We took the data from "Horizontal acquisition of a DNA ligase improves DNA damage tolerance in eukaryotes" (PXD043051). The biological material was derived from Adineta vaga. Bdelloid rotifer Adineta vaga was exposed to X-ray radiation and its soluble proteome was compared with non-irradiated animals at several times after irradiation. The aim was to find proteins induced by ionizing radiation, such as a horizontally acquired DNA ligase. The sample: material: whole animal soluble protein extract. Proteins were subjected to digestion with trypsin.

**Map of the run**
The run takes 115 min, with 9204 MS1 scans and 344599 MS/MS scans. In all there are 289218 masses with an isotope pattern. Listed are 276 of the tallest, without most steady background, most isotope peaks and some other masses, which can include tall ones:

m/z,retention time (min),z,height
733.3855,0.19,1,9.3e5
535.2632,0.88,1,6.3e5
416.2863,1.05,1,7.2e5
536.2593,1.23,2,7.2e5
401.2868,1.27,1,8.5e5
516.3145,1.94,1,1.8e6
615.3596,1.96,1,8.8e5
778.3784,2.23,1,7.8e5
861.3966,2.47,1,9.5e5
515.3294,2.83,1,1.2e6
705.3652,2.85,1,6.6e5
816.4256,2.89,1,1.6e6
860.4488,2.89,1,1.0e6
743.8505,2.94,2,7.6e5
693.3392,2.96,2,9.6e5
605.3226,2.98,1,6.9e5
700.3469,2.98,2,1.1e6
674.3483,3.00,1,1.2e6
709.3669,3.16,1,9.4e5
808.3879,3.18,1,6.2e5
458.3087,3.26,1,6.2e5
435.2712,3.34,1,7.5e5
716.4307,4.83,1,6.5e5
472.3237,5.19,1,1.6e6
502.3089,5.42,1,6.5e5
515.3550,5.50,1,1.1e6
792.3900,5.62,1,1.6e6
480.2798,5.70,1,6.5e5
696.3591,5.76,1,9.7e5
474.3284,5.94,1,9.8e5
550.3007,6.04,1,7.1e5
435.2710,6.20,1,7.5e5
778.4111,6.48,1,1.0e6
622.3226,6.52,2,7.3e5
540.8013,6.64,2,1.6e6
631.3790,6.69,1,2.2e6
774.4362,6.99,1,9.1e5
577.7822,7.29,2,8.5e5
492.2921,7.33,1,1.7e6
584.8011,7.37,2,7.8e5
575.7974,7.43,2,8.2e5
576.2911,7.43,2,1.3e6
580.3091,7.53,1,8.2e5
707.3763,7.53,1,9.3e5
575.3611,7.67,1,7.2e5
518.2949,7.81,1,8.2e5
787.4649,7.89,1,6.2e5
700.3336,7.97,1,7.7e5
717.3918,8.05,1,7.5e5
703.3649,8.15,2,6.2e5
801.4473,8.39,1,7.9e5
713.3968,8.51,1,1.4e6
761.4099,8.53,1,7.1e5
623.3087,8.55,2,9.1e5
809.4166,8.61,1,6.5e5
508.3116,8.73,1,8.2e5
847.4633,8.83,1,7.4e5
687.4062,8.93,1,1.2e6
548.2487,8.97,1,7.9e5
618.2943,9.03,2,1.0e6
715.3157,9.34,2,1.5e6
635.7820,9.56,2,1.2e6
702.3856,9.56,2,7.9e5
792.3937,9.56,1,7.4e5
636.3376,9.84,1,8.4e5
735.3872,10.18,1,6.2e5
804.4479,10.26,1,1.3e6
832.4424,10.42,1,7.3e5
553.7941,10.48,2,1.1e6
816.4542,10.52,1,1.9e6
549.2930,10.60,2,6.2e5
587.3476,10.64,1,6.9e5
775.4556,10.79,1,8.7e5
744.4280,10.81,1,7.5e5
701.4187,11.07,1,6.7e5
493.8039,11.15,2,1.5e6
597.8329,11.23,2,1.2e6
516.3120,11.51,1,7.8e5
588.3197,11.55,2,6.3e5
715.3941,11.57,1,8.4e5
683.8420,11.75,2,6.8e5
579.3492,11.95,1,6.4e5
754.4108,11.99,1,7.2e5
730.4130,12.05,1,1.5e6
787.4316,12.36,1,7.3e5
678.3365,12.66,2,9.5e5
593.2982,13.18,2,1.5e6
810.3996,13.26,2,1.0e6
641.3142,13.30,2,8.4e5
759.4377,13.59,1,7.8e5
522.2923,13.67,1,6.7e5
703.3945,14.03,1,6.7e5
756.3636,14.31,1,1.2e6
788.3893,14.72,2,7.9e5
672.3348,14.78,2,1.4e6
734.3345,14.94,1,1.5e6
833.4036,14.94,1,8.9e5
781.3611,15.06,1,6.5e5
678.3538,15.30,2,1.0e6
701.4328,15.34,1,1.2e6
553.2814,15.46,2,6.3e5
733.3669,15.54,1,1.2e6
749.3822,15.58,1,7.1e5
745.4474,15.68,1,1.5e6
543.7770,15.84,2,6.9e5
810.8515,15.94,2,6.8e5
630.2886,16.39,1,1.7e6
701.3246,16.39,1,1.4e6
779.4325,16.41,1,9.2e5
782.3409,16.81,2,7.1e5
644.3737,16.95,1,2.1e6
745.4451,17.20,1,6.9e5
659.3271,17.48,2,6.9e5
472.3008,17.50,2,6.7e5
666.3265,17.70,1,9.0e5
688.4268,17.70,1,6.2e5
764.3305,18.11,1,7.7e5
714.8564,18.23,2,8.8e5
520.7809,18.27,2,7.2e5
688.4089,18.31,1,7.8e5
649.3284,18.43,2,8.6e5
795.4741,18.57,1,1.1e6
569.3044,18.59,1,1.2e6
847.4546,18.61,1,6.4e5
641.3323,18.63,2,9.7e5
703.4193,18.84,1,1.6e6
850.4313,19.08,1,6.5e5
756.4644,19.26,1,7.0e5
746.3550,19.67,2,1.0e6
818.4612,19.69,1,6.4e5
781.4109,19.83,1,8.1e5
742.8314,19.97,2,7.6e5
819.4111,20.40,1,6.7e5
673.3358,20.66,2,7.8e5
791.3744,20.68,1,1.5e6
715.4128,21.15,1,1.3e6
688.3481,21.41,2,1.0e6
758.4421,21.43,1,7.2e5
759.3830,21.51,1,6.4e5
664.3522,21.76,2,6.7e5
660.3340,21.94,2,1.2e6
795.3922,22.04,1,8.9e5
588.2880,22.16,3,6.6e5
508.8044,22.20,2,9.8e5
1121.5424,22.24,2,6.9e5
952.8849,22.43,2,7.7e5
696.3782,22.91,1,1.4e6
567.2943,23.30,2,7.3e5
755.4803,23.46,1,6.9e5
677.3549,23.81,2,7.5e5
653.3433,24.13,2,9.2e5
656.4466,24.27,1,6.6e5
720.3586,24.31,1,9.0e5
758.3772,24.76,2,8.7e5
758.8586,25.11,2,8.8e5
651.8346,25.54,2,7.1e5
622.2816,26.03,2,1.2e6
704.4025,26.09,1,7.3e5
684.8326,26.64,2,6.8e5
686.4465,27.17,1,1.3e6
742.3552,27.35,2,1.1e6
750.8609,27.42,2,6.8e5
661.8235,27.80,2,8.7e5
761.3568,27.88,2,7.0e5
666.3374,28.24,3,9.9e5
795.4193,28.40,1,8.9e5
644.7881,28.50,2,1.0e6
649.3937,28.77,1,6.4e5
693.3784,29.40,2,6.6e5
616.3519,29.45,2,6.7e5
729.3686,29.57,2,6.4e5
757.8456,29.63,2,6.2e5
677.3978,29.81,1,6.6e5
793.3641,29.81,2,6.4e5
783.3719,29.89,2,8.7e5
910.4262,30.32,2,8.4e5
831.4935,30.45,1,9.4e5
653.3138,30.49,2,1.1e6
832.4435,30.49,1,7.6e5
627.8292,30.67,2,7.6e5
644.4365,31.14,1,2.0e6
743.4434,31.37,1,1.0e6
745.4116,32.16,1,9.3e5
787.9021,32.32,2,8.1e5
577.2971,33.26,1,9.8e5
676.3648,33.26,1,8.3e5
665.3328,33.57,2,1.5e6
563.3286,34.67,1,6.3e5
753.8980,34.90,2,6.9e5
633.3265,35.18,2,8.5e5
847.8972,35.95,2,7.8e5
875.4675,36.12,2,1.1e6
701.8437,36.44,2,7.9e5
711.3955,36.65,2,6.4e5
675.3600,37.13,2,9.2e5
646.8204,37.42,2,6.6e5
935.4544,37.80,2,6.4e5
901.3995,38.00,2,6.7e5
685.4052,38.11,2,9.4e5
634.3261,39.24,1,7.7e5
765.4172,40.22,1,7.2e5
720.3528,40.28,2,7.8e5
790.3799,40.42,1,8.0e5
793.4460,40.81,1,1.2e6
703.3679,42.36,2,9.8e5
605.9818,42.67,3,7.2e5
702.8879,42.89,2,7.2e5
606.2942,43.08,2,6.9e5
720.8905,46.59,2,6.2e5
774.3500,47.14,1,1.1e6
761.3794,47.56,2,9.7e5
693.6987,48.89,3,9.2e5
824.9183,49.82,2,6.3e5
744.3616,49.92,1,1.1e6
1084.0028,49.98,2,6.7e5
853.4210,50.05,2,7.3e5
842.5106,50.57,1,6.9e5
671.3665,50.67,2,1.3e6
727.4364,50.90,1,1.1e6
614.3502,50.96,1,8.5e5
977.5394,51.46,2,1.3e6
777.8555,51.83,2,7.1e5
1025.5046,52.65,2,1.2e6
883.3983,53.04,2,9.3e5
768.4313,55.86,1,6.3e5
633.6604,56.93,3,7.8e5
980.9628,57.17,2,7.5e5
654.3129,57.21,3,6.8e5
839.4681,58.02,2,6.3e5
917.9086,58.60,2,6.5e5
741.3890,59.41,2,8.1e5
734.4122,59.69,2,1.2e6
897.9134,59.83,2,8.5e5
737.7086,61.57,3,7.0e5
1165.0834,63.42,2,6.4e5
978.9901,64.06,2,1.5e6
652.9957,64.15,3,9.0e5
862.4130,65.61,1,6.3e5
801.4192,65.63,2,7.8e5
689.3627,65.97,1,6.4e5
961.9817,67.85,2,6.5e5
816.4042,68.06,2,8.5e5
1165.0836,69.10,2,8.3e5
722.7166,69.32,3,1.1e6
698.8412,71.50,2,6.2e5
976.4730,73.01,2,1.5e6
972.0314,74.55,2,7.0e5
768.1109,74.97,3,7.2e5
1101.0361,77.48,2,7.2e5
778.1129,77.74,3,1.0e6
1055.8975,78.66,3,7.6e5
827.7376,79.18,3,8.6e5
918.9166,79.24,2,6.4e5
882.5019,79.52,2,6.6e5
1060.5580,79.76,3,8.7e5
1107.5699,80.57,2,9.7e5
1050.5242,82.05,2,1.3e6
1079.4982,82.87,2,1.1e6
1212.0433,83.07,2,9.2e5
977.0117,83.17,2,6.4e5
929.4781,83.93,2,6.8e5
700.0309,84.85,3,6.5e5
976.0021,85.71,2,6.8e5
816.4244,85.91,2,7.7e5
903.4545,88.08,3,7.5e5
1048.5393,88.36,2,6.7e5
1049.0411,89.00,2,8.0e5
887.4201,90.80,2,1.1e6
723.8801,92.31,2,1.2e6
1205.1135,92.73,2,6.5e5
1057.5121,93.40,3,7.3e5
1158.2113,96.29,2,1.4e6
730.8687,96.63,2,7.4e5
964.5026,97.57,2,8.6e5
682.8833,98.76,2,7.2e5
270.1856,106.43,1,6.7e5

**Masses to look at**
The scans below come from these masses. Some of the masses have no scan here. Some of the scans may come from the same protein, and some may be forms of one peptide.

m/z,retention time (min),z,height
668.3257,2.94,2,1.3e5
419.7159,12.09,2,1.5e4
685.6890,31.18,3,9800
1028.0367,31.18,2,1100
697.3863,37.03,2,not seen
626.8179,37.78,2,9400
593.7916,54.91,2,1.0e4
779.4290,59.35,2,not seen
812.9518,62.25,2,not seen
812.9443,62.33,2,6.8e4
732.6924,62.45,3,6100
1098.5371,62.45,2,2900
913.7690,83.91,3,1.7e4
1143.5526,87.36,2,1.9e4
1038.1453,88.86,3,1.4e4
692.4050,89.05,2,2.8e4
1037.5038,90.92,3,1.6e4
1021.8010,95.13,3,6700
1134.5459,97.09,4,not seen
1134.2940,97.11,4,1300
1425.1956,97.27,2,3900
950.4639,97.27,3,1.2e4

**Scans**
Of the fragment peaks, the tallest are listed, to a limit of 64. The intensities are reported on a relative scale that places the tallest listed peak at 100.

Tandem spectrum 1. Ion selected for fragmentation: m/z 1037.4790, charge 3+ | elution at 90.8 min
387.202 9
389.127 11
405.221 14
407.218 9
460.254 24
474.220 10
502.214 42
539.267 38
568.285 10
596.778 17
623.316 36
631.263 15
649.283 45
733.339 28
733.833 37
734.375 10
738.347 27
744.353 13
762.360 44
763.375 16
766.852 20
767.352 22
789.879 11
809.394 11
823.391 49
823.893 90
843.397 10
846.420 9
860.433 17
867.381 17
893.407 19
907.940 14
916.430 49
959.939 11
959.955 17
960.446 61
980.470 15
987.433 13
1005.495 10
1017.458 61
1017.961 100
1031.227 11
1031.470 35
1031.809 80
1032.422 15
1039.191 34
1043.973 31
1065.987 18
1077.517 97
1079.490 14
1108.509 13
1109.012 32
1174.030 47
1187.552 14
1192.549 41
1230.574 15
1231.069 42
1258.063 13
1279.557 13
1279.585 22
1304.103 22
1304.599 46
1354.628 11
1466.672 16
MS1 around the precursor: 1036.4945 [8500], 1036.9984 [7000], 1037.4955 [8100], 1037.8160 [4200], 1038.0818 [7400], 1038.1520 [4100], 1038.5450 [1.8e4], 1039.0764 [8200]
Explained peaks: {"460.25": "y4+", "623.32": "y5+ +Y", "738.35": "y6+ +D", "867.38": "y7+ +E", "980.47": "y8+ +L", "1077.52": "y9+ +P", "539.27": "y9++", "1192.55": "y10+ +D", "596.78": "y10++", "1279.59": "y11+ +S", "733.34": "y12++ +W", "789.88": "y13++ +L", "846.42": "y14++ +L", "405.22": "b3+ +FKE", "1304.60": "b11+", "766.85": "b13++ +DL", "823.39": "b14++ +L", "916.43": "b15++ +W", "959.96": "b16++ +S", "1017.46": "b17++ +D", "1065.99": "b18++ +P", "1354.63": "b23++", "387.20": "b3-H2O+", "1031.47": "precursor-H2O+++", "1031.81": "precursor-NH3+++", "767.35": "b13++ 13C", "823.89": "b14++ 13C", "1017.96": "b17++ 13C"}
Proposed peptide: FKEPPPYGPMC[Carbamidomethyl]DLLWSDPLEDYGVER
Reliability: 99%
From: Serine/threonine-protein phosphatase (XAT740_LOCUS40548, A0A815U9L4, Adineta ricciae)

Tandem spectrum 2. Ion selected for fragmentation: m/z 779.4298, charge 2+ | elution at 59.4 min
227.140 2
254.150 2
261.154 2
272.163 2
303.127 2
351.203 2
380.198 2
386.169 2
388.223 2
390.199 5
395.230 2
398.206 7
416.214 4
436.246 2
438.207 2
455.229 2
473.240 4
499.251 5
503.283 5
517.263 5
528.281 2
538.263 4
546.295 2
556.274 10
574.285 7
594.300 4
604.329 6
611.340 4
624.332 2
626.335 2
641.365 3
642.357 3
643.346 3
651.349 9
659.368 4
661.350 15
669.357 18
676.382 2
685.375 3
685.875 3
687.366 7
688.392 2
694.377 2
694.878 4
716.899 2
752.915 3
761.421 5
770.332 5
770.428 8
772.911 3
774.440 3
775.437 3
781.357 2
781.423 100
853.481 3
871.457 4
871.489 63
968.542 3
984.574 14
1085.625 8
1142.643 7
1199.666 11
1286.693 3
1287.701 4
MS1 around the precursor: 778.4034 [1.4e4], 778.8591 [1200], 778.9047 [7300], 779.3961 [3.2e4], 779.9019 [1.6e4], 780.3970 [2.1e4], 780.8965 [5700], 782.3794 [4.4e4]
Explained peaks: {"261.15": "y3+ +GGK", "390.20": "y4+ +E", "503.28": "y5+ +L", "604.33": "y6+ +T", "661.35": "y7+ +G", "774.44": "y8+ +L", "871.49": "y9+ +P", "436.25": "y9++", "984.57": "y10+ +L", "1085.63": "y11+ +T", "1142.64": "y12+ +G", "1199.67": "y13+ +G", "1286.69": "y14+ +S", "694.38": "y15++ +T", "272.16": "b3+ +GLT", "416.21": "b5+ +SG", "473.24": "b6+ +G", "574.29": "b7+ +T", "687.37": "b8+ +L", "643.35": "y7-H2O+", "853.48": "y9-H2O+", "685.38": "y15-H2O++", "685.88": "y15-NH3++", "254.15": "b3-H2O+", "398.21": "b5-H2O+", "455.23": "b6-H2O+", "556.27": "b7-H2O+", "669.36": "b8-H2O+", "659.37": "a8+", "770.43": "precursor-H2O++", "611.34": "internal PLGTLE", "1287.70": "y14+ 13C"}
Proposed peptide: GLTSGGTLPLGTLEGGK
Reliability: 99%
From: a variant or close relative of Serine/threonine-protein phosphatase (XAT740_LOCUS40548, A0A815U9L4, Adineta ricciae)

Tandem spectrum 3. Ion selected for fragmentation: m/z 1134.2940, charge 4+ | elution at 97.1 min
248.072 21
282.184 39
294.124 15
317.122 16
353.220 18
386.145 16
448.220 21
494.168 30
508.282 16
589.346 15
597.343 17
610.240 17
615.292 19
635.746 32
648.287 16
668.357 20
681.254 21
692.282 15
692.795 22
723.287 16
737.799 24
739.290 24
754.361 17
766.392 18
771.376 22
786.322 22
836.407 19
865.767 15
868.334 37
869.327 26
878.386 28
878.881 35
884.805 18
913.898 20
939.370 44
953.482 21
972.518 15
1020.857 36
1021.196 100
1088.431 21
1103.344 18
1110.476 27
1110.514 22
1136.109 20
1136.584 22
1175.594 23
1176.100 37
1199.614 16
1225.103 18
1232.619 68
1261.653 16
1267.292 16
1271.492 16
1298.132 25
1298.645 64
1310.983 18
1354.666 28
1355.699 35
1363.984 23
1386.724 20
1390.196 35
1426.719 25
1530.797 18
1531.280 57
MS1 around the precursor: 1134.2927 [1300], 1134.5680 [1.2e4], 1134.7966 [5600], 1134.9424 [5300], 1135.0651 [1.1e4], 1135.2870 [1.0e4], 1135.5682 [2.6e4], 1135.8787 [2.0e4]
Explained peaks: {"1175.59": "y21++", "1232.62": "y22++ +N", "1298.13": "y23++ +M", "865.77": "y23+++", "1354.67": "y24++ +L", "1390.20": "y25++ +A", "1530.80": "y28++ +PLA", "1020.86": "y28+++", "448.22": "b4+", "739.29": "b6+ +C[Carbamidomethyl]M", "868.33": "b7+ +E", "939.37": "b8+ +A", "353.22": "internal PLAA", "494.17": "internal AFDC[Carbamidomethyl]", "597.34": "internal PLAALM", "1021.20": "y28+++ 13C", "1176.10": "y21++ 13C"}
Proposed peptide: VYNAC[Carbamidomethyl]MEAFDC[Carbamidomethyl]LPLAALMNGQFLC[Carbamidomethyl]VHGGLSPEIHTLEDIK
Reliability: 90%
From: Serine/threonine-protein phosphatase (XAT740_LOCUS40548, A0A815U9L4, Adineta ricciae)

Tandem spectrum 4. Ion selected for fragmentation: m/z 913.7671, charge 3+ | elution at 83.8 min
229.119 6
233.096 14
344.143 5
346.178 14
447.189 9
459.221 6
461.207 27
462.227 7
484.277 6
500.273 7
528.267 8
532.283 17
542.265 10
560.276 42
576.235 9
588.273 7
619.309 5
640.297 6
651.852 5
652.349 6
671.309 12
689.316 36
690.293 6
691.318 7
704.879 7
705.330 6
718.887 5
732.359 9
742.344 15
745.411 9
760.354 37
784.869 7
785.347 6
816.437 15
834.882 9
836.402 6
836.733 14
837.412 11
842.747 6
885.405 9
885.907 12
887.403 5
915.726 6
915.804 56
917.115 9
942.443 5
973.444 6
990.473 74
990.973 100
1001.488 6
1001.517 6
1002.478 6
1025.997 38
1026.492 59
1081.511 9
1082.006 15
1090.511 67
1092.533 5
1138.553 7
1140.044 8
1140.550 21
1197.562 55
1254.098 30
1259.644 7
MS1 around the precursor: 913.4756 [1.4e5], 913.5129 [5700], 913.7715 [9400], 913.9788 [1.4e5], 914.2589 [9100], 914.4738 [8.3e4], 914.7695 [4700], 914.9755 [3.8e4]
Explained peaks: {"1001.49": "y8+", "1138.55": "y9+ +H", "619.31": "y10++ +V", "705.33": "y12++ +GD", "785.35": "y13++ +C[Carbamidomethyl]", "834.88": "y14++ +V", "885.41": "y15++ +T", "990.47": "y17++ +PI", "1026.00": "y18++ +A", "1090.51": "y19++ +E", "1140.04": "y20++ +V", "1197.56": "y21++ +D", "1254.10": "y22++ +I", "836.40": "y22+++", "233.10": "b2+ +TM", "346.18": "b3+ +I", "461.21": "b4+ +D", "560.28": "b5+ +V", "689.32": "b6+ +E", "760.35": "b7+ +A", "1081.51": "y19-H2O++", "1082.01": "y19-NH3++", "542.27": "b5-H2O+", "671.31": "b6-H2O+", "742.34": "b7-H2O+", "532.28": "a5+", "732.36": "a7+", "229.12": "internal ID", "344.14": "internal DVE", "836.73": "y22+++ 13C", "885.91": "y15++ 13C", "990.97": "y17++ 13C", "1026.49": "y18++ 13C"}
Proposed peptide: TMIDVEAPITVC[Carbamidomethyl]GDVHGQYFDLMK
Reliability: 99%
From: Serine/threonine-protein phosphatase (XAT740_LOCUS40548, A0A815U9L4, Adineta ricciae)

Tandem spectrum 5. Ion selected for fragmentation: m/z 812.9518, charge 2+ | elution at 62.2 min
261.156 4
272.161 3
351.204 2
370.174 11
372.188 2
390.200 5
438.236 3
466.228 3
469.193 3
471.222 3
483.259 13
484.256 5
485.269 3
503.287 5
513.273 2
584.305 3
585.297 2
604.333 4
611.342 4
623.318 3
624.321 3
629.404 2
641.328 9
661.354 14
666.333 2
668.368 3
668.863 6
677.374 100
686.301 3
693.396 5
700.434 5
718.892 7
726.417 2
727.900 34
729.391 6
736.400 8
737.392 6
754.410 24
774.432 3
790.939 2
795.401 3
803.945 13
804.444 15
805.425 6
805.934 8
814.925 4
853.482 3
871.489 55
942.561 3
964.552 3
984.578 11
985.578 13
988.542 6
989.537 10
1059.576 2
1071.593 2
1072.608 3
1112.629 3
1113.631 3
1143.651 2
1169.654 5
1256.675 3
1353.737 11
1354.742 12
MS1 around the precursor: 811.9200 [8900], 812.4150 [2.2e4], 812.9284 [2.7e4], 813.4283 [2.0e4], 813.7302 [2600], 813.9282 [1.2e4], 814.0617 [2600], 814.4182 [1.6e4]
Explained peaks: {"261.16": "y3+ +GGK", "390.20": "y4+ +E", "503.29": "y5+ +L", "604.33": "y6+ +T", "661.35": "y7+ +G", "774.43": "y8+ +L", "871.49": "y9+ +P", "984.58": "y10+ +L", "1112.63": "y11+ +Q", "1169.65": "y12+ +G", "1256.68": "y13+ +S", "1353.74": "y14+ +P", "677.37": "y14++", "727.90": "y15++ +T", "272.16": "b3+ +GLT", "513.27": "b6+ +PSG", "641.33": "b7+ +Q", "754.41": "b8+ +L", "964.55": "b10+ +PL", "372.19": "y4-H2O+", "485.27": "y5-H2O+", "853.48": "y9-H2O+", "668.37": "y14-H2O++", "668.86": "y14-NH3++", "718.89": "y15-H2O++", "351.20": "b4-H2O+", "438.24": "b5-H2O+", "623.32": "b7-H2O+", "736.40": "b8-H2O+", "737.39": "b8-NH3+", "726.42": "a8+", "803.95": "precursor-H2O++", "804.44": "precursor-NH3++", "370.17": "internal PSGQ", "483.26": "internal PSGQL", "611.34": "internal PLGTLE", "985.58": "y10+ 13C", "1113.63": "y11+ 13C", "1354.74": "y14+ 13C"}
Proposed peptide: GLTPSGQLPLGTLEGGK
Reliability: 99%
From: a variant or close relative of Serine/threonine-protein phosphatase (XAT740_LOCUS40548, A0A815U9L4, Adineta ricciae)

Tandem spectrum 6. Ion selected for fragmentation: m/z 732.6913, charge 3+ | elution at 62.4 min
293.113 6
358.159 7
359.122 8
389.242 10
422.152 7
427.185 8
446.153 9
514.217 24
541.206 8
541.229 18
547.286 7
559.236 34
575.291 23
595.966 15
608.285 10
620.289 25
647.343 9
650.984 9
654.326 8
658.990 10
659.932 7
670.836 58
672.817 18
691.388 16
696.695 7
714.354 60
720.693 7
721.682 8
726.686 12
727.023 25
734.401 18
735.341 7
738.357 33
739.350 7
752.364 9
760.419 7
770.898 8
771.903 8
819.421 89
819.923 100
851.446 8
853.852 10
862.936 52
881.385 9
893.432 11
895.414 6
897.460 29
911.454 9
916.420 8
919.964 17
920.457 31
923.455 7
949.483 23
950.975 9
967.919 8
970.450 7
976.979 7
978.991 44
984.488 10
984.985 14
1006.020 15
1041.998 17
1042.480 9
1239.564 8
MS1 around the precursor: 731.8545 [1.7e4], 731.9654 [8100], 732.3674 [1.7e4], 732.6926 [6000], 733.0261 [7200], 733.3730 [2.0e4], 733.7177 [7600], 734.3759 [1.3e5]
Explained peaks: {"647.34": "y5+", "760.42": "y6+ +L", "670.84": "y11++", "714.35": "y12++ +S", "770.90": "y13++ +L", "819.42": "y14++ +P", "862.94": "y15++ +S", "919.96": "y16++ +N", "984.49": "y17++ +E", "1042.00": "y18++ +D", "358.16": "b3+ +IDE", "559.24": "b5+ +NS", "911.45": "y16-NH3++", "541.23": "b5-H2O+", "895.41": "b16-H2O++", "726.69": "precursor-H2O+++", "727.02": "precursor-NH3+++", "359.12": "internal DEN", "446.15": "internal DENS", "819.92": "y14++ 13C", "984.99": "y17++ 13C"}
Proposed peptide: IDENSPLSPTNMHLEEITR
Reliability: 99%
From: Lethal giant larvae homologue 2 domain-containing protein (EDS130_LOCUS7224, A0A815QBL2, Adineta ricciae)

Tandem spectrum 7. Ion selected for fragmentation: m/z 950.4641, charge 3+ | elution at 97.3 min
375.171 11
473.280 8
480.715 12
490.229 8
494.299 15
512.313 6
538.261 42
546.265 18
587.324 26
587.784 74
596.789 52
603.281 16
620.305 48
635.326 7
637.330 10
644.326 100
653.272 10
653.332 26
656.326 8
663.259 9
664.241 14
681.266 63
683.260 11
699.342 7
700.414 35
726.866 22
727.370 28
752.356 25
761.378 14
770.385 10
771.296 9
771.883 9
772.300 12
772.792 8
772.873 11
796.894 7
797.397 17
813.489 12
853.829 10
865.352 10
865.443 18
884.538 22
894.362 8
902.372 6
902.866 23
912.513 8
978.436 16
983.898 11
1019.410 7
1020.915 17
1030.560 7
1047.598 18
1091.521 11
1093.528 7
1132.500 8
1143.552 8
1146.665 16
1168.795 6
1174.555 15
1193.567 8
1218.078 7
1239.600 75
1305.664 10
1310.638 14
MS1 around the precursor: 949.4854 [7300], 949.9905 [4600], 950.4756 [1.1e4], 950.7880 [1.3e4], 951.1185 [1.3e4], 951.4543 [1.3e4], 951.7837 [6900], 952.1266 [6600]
Explained peaks: {"538.26": "y4+", "637.33": "y5+ +V", "752.36": "y6+ +D", "865.44": "y7+ +L", "1239.60": "y10+ +PNY", "620.31": "y10++", "1310.64": "y11+ +A", "699.34": "y12++ +S", "772.87": "y13++ +F", "681.27": "b6+", "865.35": "b8+ +PS", "978.44": "b9+ +L", "1091.52": "b10+ +I", "663.26": "b6-H2O+", "664.24": "b6-NH3+", "1174.56": "b11-H2O+", "653.27": "a6+", "603.28": "internal PNYLD"}
Proposed peptide: C[Carbamidomethyl]QSTGFPSLITIFSAPNYLDVYNNK
Reliability: 99%
From: Serine/threonine-protein phosphatase (XAT740_LOCUS40548, A0A815U9L4, Adineta ricciae)

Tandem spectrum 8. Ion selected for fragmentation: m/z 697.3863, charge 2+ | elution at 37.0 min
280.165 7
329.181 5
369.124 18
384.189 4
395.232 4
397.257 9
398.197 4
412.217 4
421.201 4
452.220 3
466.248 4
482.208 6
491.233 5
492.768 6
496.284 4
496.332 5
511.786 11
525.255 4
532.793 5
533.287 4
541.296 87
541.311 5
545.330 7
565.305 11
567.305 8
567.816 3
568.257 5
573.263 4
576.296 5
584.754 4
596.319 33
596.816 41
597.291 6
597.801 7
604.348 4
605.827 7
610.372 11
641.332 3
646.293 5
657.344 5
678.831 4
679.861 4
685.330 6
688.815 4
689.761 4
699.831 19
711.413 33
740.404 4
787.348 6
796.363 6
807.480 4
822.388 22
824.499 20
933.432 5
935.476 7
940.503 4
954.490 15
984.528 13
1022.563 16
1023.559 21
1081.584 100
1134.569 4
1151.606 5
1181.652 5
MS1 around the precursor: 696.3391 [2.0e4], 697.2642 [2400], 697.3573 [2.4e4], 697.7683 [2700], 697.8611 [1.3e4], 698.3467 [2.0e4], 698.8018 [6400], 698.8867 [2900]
Explained peaks: {"397.26": "y3+ +HIK", "610.37": "y5+ +NV", "711.41": "y6+ +T", "824.50": "y7+ +I", "984.53": "y8+ +C[Carbamidomethyl]", "492.77": "y8++", "1081.58": "y9+ +P", "541.30": "y9++", "1134.57": "b10+", "807.48": "y7-NH3+", "596.32": "y10-H2O++", "596.82": "y10-NH3++", "329.18": "internal ITN", "685.33": "internal PC[Carbamidomethyl]ITNV"}
Proposed peptide: ALQPC[Carbamidomethyl]ITNVHIK
Reliability: 99%
From: Uncharacterized protein (KXQ929_LOCUS14898, A0A818YZZ4, Adineta steineri)

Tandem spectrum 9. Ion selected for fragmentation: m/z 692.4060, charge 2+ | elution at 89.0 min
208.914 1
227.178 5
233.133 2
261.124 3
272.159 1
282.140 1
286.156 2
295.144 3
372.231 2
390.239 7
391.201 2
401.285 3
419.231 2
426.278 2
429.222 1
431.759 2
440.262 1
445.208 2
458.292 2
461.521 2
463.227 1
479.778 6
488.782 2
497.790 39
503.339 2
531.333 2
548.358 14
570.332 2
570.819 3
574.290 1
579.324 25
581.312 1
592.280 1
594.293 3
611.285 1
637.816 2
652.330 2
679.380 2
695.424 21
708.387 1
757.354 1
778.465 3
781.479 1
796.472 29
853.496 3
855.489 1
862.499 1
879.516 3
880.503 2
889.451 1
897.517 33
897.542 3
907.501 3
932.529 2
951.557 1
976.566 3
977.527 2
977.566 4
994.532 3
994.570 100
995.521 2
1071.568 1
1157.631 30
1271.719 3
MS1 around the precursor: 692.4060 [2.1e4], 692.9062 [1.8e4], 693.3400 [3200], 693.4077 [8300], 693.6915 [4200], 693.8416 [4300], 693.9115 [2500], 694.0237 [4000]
Explained peaks: {"401.29": "y3+ +LLR", "548.36": "y4+ +F", "695.42": "y5+ +F", "796.47": "y6+ +T", "897.52": "y7+ +T", "994.57": "y8+ +P", "497.79": "y8++", "1157.63": "y9+ +Y", "579.32": "y9++", "227.18": "b2+ +IL", "390.24": "b3+ +Y", "531.33": "y4-NH3+", "778.47": "y6-H2O+", "879.52": "y7-H2O+", "880.50": "y7-NH3+", "440.26": "y7-H2O++", "976.57": "y8-H2O+", "977.53": "y8-NH3+", "488.78": "y8-H2O++", "570.82": "y9-NH3++", "372.23": "b3-H2O+", "570.33": "b5-H2O+", "261.12": "internal YP", "295.14": "internal FF", "594.29": "internal PTTFF", "977.57": "y8-H2O+ 13C"}
Proposed peptide: ILYPTTFFLLR
Reliability: 99%
From: Serine/threonine-protein phosphatase (XAT740_LOCUS40548, A0A815U9L4, Adineta ricciae)

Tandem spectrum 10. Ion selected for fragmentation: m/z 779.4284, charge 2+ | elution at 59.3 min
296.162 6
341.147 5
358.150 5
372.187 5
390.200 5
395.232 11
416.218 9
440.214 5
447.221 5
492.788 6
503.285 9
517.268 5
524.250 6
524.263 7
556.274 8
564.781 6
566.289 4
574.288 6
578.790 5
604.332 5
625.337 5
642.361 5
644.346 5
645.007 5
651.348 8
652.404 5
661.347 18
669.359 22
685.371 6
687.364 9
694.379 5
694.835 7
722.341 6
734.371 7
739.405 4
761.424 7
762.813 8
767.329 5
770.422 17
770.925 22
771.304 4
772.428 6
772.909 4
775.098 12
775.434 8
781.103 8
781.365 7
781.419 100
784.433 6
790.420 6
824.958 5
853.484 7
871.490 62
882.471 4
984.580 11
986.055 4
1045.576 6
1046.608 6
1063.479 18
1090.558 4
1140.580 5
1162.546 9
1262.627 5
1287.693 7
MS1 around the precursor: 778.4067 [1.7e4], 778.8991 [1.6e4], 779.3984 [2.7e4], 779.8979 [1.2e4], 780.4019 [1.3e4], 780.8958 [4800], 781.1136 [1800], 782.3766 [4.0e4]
The same precursor as scan 2 and at about the same time. The peaks in common include that scan's b8+, y4+, y5+, y6+, y7+, y9+, y10+ and y15++.
Explained peaks: {"390.20": "y4+", "503.29": "y5+ +L", "604.33": "y6+ +T", "661.35": "y7+ +G", "871.49": "y9+ +PL", "984.58": "y10+ +L", "492.79": "y10++", "694.38": "y15++", "416.22": "b5+", "574.29": "b7+ +GT", "687.36": "b8+ +L", "784.43": "b9+ +P", "372.19": "y4-H2O+", "853.48": "y9-H2O+", "685.37": "y15-H2O++", "556.27": "b7-H2O+", "669.36": "b8-H2O+", "770.42": "precursor-H2O++", "770.93": "precursor-NH3++"}
Proposed peptide: GLTSGGTLPLGTLEGGK
Reliability: 99%
From: a variant or close relative of Serine/threonine-protein phosphatase (XAT740_LOCUS40548, A0A815U9L4, Adineta ricciae)

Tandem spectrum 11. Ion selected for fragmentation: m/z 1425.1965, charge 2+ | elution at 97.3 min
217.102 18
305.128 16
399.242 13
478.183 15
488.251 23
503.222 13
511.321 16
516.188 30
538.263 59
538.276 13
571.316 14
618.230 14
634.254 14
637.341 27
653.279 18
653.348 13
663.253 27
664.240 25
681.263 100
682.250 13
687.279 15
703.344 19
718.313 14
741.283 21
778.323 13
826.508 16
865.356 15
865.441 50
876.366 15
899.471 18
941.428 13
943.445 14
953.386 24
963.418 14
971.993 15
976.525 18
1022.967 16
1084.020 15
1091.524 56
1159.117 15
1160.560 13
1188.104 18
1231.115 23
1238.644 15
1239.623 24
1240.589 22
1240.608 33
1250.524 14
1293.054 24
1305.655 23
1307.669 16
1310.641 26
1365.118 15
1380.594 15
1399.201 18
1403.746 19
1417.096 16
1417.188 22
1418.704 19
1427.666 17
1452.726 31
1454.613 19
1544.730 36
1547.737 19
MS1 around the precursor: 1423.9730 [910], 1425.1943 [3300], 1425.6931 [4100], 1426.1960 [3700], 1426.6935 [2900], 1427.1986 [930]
Same neutral mass as scan 7, in a different charge state and at about the same time. The peaks in common include that scan's b6+, b8+, b10+, y4+, y5+, y7+ and y11+.
Explained peaks: {"538.26": "y4+", "637.34": "y5+ +V", "865.44": "y7+ +LD", "1310.64": "y11+", "1544.73": "y13+ +FS", "681.26": "b6+", "778.32": "b7+ +P", "865.36": "b8+ +S", "1091.52": "b10+ +LI", "1305.66": "b12+ +TI", "1452.73": "b13+ +F", "516.19": "b5-H2O+", "663.25": "b6-H2O+", "664.24": "b6-NH3+", "488.25": "internal PNYL"}
Proposed peptide: C[Carbamidomethyl]QSTGFPSLITIFSAPNYLDVYNNK
Reliability: 90%
From: Serine/threonine-protein phosphatase (XAT740_LOCUS40548, A0A815U9L4, Adineta ricciae)

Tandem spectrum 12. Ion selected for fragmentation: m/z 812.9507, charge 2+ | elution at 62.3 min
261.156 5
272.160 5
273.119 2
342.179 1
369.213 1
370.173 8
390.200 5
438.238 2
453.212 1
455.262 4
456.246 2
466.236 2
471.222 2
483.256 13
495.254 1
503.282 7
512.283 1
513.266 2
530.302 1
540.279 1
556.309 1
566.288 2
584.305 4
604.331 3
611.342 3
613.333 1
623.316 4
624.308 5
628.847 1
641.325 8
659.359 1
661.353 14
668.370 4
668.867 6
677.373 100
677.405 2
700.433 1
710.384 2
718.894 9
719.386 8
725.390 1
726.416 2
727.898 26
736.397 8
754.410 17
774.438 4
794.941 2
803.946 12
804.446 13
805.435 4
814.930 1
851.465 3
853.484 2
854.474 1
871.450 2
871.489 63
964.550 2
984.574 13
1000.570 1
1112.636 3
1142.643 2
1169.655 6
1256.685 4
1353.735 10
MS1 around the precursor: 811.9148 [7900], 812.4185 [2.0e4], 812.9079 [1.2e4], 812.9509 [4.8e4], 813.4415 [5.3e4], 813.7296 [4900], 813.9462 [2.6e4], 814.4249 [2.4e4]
The same precursor as scan 5 and at about the same time. The peaks in common include scan 5's y9+, y10+, y11+, y12+, y13+, y14+, y14++ and y15++.
Explained peaks: {"261.16": "y3+ +GGK", "390.20": "y4+ +E", "503.28": "y5+ +L", "604.33": "y6+ +T", "661.35": "y7+ +G", "774.44": "y8+ +L", "871.49": "y9+ +P", "984.57": "y10+ +L", "1112.64": "y11+ +Q", "1169.66": "y12+ +G", "1256.69": "y13+ +S", "628.85": "y13++", "1353.74": "y14+ +P", "677.37": "y14++", "727.90": "y15++ +T", "272.16": "b3+ +GLT", "369.21": "b4+ +P", "456.25": "b5+ +S", "513.27": "b6+ +G", "641.33": "b7+ +Q", "754.41": "b8+ +L", "851.47": "b9+ +P", "964.55": "b10+ +L", "853.48": "y9-H2O+", "668.37": "y14-H2O++", "718.89": "y15-H2O++", "719.39": "y15-NH3++", "438.24": "b5-H2O+", "495.25": "b6-H2O+", "623.32": "b7-H2O+", "736.40": "b8-H2O+", "613.33": "a7+", "726.42": "a8+", "803.95": "precursor-H2O++", "273.12": "internal SGQ", "370.17": "internal PSGQ", "483.26": "internal PSGQL", "611.34": "internal PLGTLE", "668.87": "y14-H2O++ 13C", "804.45": "precursor-H2O++ 13C"}
Proposed peptide: GLTPSGQLPLGTLEGGK
Reliability: 99%
From: a variant or close relative of Serine/threonine-protein phosphatase (XAT740_LOCUS40548, A0A815U9L4, Adineta ricciae)

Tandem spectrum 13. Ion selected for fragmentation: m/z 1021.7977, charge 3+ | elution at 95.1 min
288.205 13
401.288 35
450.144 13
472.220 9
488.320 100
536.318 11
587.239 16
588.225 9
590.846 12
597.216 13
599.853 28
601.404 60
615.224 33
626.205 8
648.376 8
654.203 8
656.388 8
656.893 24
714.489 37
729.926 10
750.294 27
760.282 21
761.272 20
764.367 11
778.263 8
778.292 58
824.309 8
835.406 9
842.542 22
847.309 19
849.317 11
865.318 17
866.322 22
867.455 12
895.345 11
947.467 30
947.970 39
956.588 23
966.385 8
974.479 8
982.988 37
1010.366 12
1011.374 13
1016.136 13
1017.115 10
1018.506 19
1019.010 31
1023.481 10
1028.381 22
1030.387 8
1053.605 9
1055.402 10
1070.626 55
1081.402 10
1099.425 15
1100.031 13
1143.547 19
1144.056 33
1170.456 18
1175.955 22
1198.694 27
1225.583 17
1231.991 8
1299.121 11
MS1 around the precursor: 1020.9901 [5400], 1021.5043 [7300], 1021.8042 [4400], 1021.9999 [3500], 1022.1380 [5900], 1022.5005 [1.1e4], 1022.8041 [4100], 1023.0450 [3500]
Explained peaks: {"288.21": "y2+ +IR", "401.29": "y3+ +I", "488.32": "y4+ +S", "601.40": "y5+ +L", "714.49": "y6+ +L", "842.54": "y7+ +Q", "956.59": "y8+ +N", "1070.63": "y9+ +N", "1198.69": "y10+ +Q", "599.85": "y10++", "656.39": "y11++ +L", "729.93": "y12++ +F", "867.46": "y14++ +C[Carbamidomethyl]D", "947.47": "y15++ +C[Carbamidomethyl]", "982.99": "y16++ +A", "1018.51": "y17++ +A", "1100.03": "y18++ +Y", "1143.55": "y19++ +S", "615.22": "b5+", "778.29": "b6+ +Y", "865.32": "b7+ +S", "1028.38": "b8+ +Y", "1099.43": "b9+ +A", "1170.46": "b10+ +A", "1053.61": "y9-NH3+", "590.85": "y10-H2O++", "974.48": "y16-NH3++", "450.14": "b4-H2O+", "597.22": "b5-H2O+", "760.28": "b6-H2O+", "847.31": "b7-H2O+", "1010.37": "b8-H2O+", "1081.40": "b9-H2O+", "750.29": "a6+", "947.97": "y15++ 13C", "1011.37": "b8-H2O+ 13C", "1019.01": "y17++ 13C", "1144.06": "y19++ 13C"}
Proposed peptide: GC[Carbamidomethyl]SYFYSYAAC[Carbamidomethyl]C[Carbamidomethyl]DFLQNNQLLSIIR
Reliability: 99%
From: Serine/threonine-protein phosphatase (XAT740_LOCUS40548, A0A815U9L4, Adineta ricciae)

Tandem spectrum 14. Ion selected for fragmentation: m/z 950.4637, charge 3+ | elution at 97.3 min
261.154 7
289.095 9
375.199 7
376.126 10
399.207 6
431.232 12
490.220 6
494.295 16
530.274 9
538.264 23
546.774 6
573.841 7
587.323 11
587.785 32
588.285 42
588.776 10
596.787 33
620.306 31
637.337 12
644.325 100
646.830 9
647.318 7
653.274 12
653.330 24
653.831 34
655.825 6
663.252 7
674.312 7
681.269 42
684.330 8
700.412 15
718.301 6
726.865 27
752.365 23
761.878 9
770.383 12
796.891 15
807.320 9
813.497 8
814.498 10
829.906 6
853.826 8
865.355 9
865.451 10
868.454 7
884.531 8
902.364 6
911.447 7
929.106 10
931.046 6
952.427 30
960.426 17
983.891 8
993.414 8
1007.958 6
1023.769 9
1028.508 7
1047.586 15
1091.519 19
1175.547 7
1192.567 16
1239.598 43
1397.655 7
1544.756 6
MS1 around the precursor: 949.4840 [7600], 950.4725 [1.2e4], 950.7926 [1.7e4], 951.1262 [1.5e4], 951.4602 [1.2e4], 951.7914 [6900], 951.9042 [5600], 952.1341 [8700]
Same precursor as scan 7 and at about the same time. Recurring here: that scan's b8+, b10+, y4+, y5+, y6+, y7+, y10+ and y10++.
Explained peaks: {"261.15": "y2+ +NK", "375.20": "y3+ +N", "538.26": "y4+ +Y", "637.34": "y5+ +V", "752.37": "y6+ +D", "865.45": "y7+ +L", "1028.51": "y8+ +Y", "1239.60": "y10+ +PN", "620.31": "y10++", "655.83": "y11++ +A", "1397.66": "y12+ +S", "1544.76": "y13+ +F", "289.10": "b2+ +C[Carbamidomethyl]Q", "376.13": "b3+ +S", "681.27": "b6+ +TGF", "865.36": "b8+ +PS", "1091.52": "b10+ +LI", "1192.57": "b11+ +T", "646.83": "y11-H2O++", "647.32": "y11-NH3++", "663.25": "b6-H2O+", "960.43": "b9-H2O+", "1175.55": "b11-NH3+", "653.27": "a6+"}
Proposed peptide: C[Carbamidomethyl]QSTGFPSLITIFSAPNYLDVYNNK
Reliability: 99%
From: Serine/threonine-protein phosphatase (XAT740_LOCUS40548, A0A815U9L4, Adineta ricciae)

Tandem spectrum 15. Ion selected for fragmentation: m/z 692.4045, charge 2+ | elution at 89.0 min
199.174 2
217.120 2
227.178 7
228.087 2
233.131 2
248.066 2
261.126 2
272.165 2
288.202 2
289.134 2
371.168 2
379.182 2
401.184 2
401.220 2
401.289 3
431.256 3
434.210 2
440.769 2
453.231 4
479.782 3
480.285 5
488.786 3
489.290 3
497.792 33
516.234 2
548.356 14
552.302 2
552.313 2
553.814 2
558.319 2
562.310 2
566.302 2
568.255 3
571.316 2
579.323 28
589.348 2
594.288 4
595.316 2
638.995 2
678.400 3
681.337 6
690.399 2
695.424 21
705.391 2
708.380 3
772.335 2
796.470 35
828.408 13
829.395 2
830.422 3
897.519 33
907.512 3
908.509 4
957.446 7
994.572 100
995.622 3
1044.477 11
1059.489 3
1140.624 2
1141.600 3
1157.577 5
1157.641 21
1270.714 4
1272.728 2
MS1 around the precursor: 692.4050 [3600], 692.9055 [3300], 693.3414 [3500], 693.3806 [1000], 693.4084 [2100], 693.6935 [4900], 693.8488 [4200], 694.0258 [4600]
The same precursor as scan 9 and at about the same time. The peaks in common include that scan's y4+, y5+, y6+, y7+, y8+, y8++, y9+ and y9++.
Explained peaks: {"288.20": "y2+ +LR", "401.29": "y3+ +L", "548.36": "y4+ +F", "695.42": "y5+ +F", "796.47": "y6+ +T", "897.52": "y7+ +T", "994.57": "y8+ +P", "497.79": "y8++", "1157.64": "y9+ +Y", "579.32": "y9++", "1270.71": "y10+ +L", "227.18": "b2+ +IL", "678.40": "y5-NH3+", "488.79": "y8-H2O++", "1140.62": "y9-NH3+", "233.13": "internal YP-CO", "261.13": "internal YP", "594.29": "internal PTTFF", "489.29": "y8-H2O++ 13C"}
Proposed peptide: ILYPTTFFLLR
Reliability: 99%
From: Serine/threonine-protein phosphatase (XAT740_LOCUS40548, A0A815U9L4, Adineta ricciae)

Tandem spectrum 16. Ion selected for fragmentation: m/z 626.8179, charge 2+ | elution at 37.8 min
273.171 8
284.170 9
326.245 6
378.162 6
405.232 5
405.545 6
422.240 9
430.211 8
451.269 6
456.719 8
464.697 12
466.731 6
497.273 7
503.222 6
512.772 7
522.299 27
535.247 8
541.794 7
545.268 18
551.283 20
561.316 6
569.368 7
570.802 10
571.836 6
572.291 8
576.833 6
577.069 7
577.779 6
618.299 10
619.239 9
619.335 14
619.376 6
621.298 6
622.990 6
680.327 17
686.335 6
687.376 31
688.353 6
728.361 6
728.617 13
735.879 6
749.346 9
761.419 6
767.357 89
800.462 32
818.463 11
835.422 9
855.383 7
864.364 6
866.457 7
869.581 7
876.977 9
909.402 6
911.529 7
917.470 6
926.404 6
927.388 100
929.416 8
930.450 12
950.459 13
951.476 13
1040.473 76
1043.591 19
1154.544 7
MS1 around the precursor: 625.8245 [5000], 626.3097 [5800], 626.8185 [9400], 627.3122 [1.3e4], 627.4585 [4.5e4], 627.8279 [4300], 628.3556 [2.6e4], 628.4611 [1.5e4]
Explained peaks: {"422.24": "y3+ +QFK", "551.28": "y4+ +E", "680.33": "y5+ +E", "767.36": "y6+ +S", "927.39": "y7+ +C[Carbamidomethyl]", "1040.47": "y8+ +I", "326.25": "b3+ +VLI", "749.35": "y6-H2O+", "618.30": "precursor-NH3++"}
Proposed peptide: VLIC[Carbamidomethyl]SEEQFK
Reliability: 99%
From: Lethal giant larvae homologue 2 domain-containing protein (EDS130_LOCUS7224, A0A815QBL2, Adineta ricciae)

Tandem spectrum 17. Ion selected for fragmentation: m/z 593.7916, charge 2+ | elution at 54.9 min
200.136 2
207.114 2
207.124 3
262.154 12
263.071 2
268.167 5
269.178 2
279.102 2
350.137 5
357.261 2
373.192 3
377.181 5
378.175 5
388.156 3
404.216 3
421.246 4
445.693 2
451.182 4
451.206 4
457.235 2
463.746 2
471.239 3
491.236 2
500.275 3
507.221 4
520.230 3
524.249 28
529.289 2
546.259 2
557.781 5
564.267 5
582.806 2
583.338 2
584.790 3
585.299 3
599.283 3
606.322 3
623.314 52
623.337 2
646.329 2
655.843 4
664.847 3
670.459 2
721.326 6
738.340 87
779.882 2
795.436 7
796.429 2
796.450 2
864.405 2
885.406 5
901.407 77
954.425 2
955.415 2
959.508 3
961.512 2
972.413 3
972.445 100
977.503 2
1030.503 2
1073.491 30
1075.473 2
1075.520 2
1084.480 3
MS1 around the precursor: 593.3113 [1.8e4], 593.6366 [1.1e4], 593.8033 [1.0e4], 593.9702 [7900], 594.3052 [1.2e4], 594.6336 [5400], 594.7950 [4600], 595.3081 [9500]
Explained peaks: {"262.15": "y2+ +SR", "377.18": "y3+ +D", "524.25": "y4+ +F", "623.31": "y5+ +V", "738.34": "y6+ +D", "901.41": "y7+ +Y", "451.21": "y7++", "972.45": "y8+ +A", "1073.49": "y9+ +T", "564.27": "b5+", "507.22": "y4-NH3+", "721.33": "y6-NH3+", "954.43": "y8-H2O+", "955.42": "y8-NH3+", "268.17": "b3-H2O+", "546.26": "b5-H2O+", "584.79": "precursor-H2O++", "350.14": "internal AYD", "451.18": "internal TAYD"}
Proposed peptide: LTAYDVFDSR
Reliability: 99%
From: Serine/threonine-protein phosphatase (XAT740_LOCUS40548, A0A815U9L4, Adineta ricciae)

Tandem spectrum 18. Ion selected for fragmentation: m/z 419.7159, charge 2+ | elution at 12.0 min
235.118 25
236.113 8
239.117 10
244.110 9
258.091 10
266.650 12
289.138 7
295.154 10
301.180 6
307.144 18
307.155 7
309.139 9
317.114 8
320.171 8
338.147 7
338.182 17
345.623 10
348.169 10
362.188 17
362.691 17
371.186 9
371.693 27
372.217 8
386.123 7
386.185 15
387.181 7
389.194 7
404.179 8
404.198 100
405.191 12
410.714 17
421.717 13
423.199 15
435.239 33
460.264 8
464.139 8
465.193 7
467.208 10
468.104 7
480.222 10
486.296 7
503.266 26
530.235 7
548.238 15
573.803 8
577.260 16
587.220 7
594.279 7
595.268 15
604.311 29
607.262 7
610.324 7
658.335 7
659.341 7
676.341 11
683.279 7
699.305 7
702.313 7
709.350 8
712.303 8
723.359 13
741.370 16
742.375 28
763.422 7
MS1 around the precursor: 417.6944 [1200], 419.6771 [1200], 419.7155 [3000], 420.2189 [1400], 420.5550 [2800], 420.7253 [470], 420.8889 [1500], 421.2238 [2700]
Explained peaks: none made
Proposed peptide: no confident match

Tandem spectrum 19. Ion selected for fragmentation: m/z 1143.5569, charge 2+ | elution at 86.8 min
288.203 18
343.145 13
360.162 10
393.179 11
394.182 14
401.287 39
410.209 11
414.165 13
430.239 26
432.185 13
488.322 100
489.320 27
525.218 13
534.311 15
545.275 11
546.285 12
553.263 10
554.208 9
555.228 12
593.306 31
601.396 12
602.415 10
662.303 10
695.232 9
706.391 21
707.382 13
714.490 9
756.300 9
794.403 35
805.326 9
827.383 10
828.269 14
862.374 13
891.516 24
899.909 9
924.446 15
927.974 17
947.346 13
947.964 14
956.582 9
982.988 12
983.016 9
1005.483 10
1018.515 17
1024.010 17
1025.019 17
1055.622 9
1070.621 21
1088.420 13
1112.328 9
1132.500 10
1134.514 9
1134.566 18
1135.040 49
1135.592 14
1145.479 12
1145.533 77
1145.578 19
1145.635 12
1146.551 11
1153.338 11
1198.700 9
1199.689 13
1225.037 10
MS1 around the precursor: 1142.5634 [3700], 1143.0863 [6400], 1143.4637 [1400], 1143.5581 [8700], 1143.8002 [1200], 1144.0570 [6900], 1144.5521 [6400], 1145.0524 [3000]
Against scan 13, the neutral mass is about 777.27 Da lighter. Shared peaks include that scan's y4+, y5+, y6+, y8+, y9+, y10+, y16++ and y17++. Moved by the same mass: that scan's b10+ to 393.18 (b4+ here).
Explained peaks: {"288.20": "y2+ +IR", "401.29": "y3+ +I", "488.32": "y4+ +S", "601.40": "y5+ +L", "714.49": "y6+ +L", "956.58": "y8+ +NQ", "1070.62": "y9+ +N", "1198.70": "y10+ +Q", "982.99": "y16++", "1018.52": "y17++ +A", "393.18": "b4+", "828.27": "b7+ +C[Carbamidomethyl]C[Carbamidomethyl]D", "1088.42": "b9+ +FL", "695.23": "b6-H2O+", "1134.57": "precursor-H2O++", "1135.04": "precursor-NH3++"}
Proposed peptide: SYAAC[Carbamidomethyl]C[Carbamidomethyl]DFLQNNQLLSIIR
Reliability: 99%
From: Serine/threonine-protein phosphatase (XAT740_LOCUS40548, A0A815U9L4, Adineta ricciae)

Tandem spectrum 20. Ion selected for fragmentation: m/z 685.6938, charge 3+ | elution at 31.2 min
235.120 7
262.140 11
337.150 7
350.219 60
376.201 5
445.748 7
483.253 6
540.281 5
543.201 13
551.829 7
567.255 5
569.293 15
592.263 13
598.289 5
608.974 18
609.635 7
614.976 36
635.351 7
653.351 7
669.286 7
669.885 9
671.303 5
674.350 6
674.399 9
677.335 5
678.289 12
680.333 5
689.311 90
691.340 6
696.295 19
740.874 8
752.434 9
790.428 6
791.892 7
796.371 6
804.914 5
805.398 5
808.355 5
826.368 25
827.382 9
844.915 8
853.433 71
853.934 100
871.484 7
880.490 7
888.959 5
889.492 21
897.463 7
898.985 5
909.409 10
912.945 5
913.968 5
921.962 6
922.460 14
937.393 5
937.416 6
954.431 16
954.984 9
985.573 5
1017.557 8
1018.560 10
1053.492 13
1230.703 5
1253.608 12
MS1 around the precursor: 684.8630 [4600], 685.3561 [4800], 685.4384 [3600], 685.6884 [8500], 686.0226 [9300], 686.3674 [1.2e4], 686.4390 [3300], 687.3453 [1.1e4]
Explained peaks: {"262.14": "y2+ +DK", "592.26": "y5+ +TND", "689.31": "y6+ +P", "826.37": "y7+ +H", "954.43": "y8+ +Q", "1053.49": "y9+ +V", "1253.61": "y11+ +SI", "691.34": "y12++ +Q", "740.87": "y13++ +V", "804.91": "y15++ +GA", "853.43": "y16++ +P", "569.29": "y16+++", "921.96": "y17++ +H", "614.98": "y17+++", "350.22": "b3+ +VIH", "674.40": "b7+", "889.49": "b9+ +QS", "897.46": "b17++", "954.98": "b18++ +D", "671.30": "y6-H2O+", "808.36": "y7-H2O+", "937.39": "y8-NH3+", "844.92": "y16-NH3++", "912.95": "y17-H2O++", "871.48": "b9-H2O+", "888.96": "b17-NH3++", "235.12": "internal HP", "540.28": "internal PGAVQS", "543.20": "internal PTNDD", "853.93": "y16++ 13C"}
Proposed peptide: VIHPGAVQSIVQHPTNDDK
Reliability: 99%
From: Lethal giant larvae homologue 2 domain-containing protein (EDS130_LOCUS7224, A0A815QBL2, Adineta ricciae)

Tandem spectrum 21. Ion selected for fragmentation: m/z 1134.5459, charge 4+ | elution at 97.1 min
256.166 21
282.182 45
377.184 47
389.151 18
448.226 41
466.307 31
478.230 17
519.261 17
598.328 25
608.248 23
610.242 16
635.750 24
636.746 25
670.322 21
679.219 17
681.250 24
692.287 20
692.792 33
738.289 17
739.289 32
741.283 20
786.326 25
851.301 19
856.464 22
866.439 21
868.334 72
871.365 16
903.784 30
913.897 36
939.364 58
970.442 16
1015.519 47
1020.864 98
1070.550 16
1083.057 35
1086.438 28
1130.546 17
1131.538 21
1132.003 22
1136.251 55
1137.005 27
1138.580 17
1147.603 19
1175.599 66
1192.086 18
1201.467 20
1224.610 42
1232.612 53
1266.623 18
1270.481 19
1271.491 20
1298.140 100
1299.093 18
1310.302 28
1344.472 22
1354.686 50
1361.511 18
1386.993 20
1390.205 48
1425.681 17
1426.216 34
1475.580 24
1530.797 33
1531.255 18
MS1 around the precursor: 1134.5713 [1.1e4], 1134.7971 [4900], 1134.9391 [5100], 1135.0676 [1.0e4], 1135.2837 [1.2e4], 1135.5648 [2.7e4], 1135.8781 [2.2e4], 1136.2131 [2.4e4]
Explained peaks: {"1083.06": "y19++", "1175.60": "y21++ +GQ", "1232.61": "y22++ +N", "1298.14": "y23++ +M", "1354.69": "y24++ +L", "1390.21": "y25++ +A", "1530.80": "y28++ +PLA", "1020.86": "y28+++", "377.18": "b3+ +VYN", "448.23": "b4+ +A", "608.25": "b5+ +C[Carbamidomethyl]", "739.29": "b6+ +M", "868.33": "b7+ +E", "939.36": "b8+ +A", "1086.44": "b9+ +F", "1201.47": "b10+ +D", "1361.51": "b11+ +C[Carbamidomethyl]", "1425.68": "b38+++", "1138.58": "y20-NH3++", "851.30": "b7-NH3+", "1344.47": "b11-NH3+", "256.17": "internal LAA", "282.18": "internal PLA", "389.15": "internal DC[Carbamidomethyl]L", "466.31": "internal PLAAL"}
Proposed peptide: VYNAC[Carbamidomethyl]MEAFDC[Carbamidomethyl]LPLAALMNGQFLC[Carbamidomethyl]VHGGLSPEIHTLEDIK selected as M+1
Reliability: 90%
From: Serine/threonine-protein phosphatase (XAT740_LOCUS40548, A0A815U9L4, Adineta ricciae)

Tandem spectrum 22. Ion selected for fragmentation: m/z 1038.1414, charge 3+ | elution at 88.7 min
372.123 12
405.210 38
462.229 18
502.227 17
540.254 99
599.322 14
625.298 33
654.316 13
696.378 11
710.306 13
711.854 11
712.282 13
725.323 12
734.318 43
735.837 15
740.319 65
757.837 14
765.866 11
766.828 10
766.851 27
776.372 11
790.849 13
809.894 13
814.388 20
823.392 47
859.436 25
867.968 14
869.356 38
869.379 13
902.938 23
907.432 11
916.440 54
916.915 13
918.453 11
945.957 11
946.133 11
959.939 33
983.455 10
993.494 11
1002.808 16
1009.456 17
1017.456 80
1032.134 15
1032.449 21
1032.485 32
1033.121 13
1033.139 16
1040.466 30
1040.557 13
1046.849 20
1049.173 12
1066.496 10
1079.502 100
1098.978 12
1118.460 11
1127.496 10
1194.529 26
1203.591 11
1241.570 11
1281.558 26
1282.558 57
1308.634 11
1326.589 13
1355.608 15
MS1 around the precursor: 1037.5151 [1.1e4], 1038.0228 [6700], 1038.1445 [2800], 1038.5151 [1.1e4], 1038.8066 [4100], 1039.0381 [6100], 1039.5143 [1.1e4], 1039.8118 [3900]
Explained peaks: {"462.23": "y4+", "625.30": "y5+ +Y", "740.32": "y6+ +D", "869.36": "y7+ +E", "1079.50": "y9+ +PL", "540.25": "y9++", "1194.53": "y10+ +D", "1281.56": "y11+ +S", "734.32": "y12++ +W", "1098.98": "y18++", "1127.50": "y19++ +G", "405.21": "b3+ +FKE", "599.32": "b5+ +PP", "696.38": "b6+ +P", "859.44": "b7+ +Y", "916.44": "b8+ +G", "710.31": "b12++", "766.85": "b13++ +L", "823.39": "b14++ +L", "959.94": "b16++ +WS", "1017.46": "b17++ +D", "725.32": "y12-H2O++", "757.84": "b13-H2O++", "814.39": "b14-H2O++", "907.43": "b15-H2O++", "1032.13": "precursor-H2O+++", "1032.45": "precursor-NH3+++", "502.23": "internal LWSD"}
Proposed peptide: FKEPPPYGPMC[Carbamidomethyl]DLLWSDPLEDYGTER
Reliability: 99%
From: a variant or close relative of Serine/threonine-protein phosphatase (XAT740_LOCUS40548, A0A815U9L4, Adineta ricciae)

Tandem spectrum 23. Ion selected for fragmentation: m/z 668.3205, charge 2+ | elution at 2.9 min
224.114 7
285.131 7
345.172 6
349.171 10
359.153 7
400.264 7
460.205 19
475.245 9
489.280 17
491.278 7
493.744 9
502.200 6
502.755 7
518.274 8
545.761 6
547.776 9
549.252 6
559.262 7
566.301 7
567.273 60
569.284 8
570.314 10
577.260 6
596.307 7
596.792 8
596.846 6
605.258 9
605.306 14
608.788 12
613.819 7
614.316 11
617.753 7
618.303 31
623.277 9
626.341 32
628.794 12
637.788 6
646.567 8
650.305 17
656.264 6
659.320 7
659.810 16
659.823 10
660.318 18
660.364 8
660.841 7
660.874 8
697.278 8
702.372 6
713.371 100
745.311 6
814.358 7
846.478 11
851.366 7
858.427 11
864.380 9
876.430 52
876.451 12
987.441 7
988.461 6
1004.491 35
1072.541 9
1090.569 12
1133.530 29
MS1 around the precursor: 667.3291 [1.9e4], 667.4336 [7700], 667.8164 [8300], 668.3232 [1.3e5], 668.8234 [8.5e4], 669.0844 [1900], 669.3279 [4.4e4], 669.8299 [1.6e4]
Explained peaks: {"489.28": "y4+", "626.34": "y5+ +H", "713.37": "y6+ +S", "876.43": "y7+ +Y", "1004.49": "y8+ +Q", "502.76": "y8++", "1133.53": "y9+ +E", "567.27": "y9++", "460.21": "b4+", "623.28": "b5+ +Y", "858.43": "y7-H2O+", "493.74": "y8-H2O++", "608.79": "y10-H2O++", "605.26": "b5-H2O+", "659.32": "precursor-H2O++", "659.81": "precursor-NH3++", "659.82": "precursor-H2O++ 13C"}
Proposed peptide: TTEQYSHNTVR
Reliability: 99%
From: Serine/threonine-protein phosphatase (XAT740_LOCUS40548, A0A815U9L4, Adineta ricciae)

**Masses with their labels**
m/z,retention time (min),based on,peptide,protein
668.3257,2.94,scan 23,TTEQYSHNTVR,Serine/threonine-protein phosphatase (A0A815U9L4)
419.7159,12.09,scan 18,no label,-
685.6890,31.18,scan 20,VIHPGAVQSIVQHPTNDDK,Lethal giant larvae homologue 2 domain-containing protein (A0A815QBL2)
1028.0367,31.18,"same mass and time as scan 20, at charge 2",VIHPGAVQSIVQHPTNDDK,Lethal giant larvae homologue 2 domain-containing protein (A0A815QBL2)
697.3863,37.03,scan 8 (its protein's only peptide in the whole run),ALQPC[Carbamidomethyl]ITNVHIK,Uncharacterized protein (A0A818YZZ4) (rests on one peptide)
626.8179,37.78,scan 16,VLIC[Carbamidomethyl]SEEQFK,Lethal giant larvae homologue 2 domain-containing protein (A0A815QBL2)
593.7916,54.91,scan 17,LTAYDVFDSR,Serine/threonine-protein phosphatase (A0A815U9L4)
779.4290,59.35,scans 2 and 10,GLTSGGTLPLGTLEGGK,a variant or close relative of Serine/threonine-protein phosphatase (A0A815U9L4)
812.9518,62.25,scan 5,GLTPSGQLPLGTLEGGK,a variant or close relative of Serine/threonine-protein phosphatase (A0A815U9L4)
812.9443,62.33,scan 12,GLTPSGQLPLGTLEGGK,a variant or close relative of Serine/threonine-protein phosphatase (A0A815U9L4)
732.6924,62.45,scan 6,IDENSPLSPTNMHLEEITR,Lethal giant larvae homologue 2 domain-containing protein (A0A815QBL2)
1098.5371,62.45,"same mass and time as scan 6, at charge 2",IDENSPLSPTNMHLEEITR,Lethal giant larvae homologue 2 domain-containing protein (A0A815QBL2)
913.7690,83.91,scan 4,TMIDVEAPITVC[Carbamidomethyl]GDVHGQYFDLMK,Serine/threonine-protein phosphatase (A0A815U9L4)
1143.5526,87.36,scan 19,SYAAC[Carbamidomethyl]C[Carbamidomethyl]DFLQNNQLLSIIR,Serine/threonine-protein phosphatase (A0A815U9L4)
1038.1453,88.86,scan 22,FKEPPPYGPMC[Carbamidomethyl]DLLWSDPLEDYGTER,a variant or close relative of Serine/threonine-protein phosphatase (A0A815U9L4)
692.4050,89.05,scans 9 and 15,ILYPTTFFLLR,Serine/threonine-protein phosphatase (A0A815U9L4)
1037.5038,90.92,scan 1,FKEPPPYGPMC[Carbamidomethyl]DLLWSDPLEDYGVER,Serine/threonine-protein phosphatase (A0A815U9L4)
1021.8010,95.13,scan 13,GC[Carbamidomethyl]SYFYSYAAC[Carbamidomethyl]C[Carbamidomethyl]DFLQNNQLLSIIR,Serine/threonine-protein phosphatase (A0A815U9L4)
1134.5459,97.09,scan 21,VYNAC[Carbamidomethyl]MEAFDC[Carbamidomethyl]LPLAALMNGQFLC[Carbamidomethyl]VHGGLSPEIHTLEDIK selected as M+1,Serine/threonine-protein phosphatase (A0A815U9L4)
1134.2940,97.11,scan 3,VYNAC[Carbamidomethyl]MEAFDC[Carbamidomethyl]LPLAALMNGQFLC[Carbamidomethyl]VHGGLSPEIHTLEDIK,Serine/threonine-protein phosphatase (A0A815U9L4)
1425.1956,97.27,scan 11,C[Carbamidomethyl]QSTGFPSLITIFSAPNYLDVYNNK,Serine/threonine-protein phosphatase (A0A815U9L4)
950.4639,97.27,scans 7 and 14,C[Carbamidomethyl]QSTGFPSLITIFSAPNYLDVYNNK,Serine/threonine-protein phosphatase (A0A815U9L4)

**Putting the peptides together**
- Scans 1, 2, 3, 4, 5, 7, 9, 10, 11, 12, 13, 14, 15, 17, 19, 21, 22 and 23: 12 peptides of Serine/threonine-protein phosphatase (XAT740_LOCUS40548, A0A815U9L4, Adineta ricciae) or of its close relatives.
- Scans 6, 16 and 20: 3 peptides of Lethal giant larvae homologue 2 domain-containing protein (EDS130_LOCUS7224, A0A815QBL2, Adineta ricciae). These scans cover residues 184-202, 680-698 and 835-844 of its 1133 residues.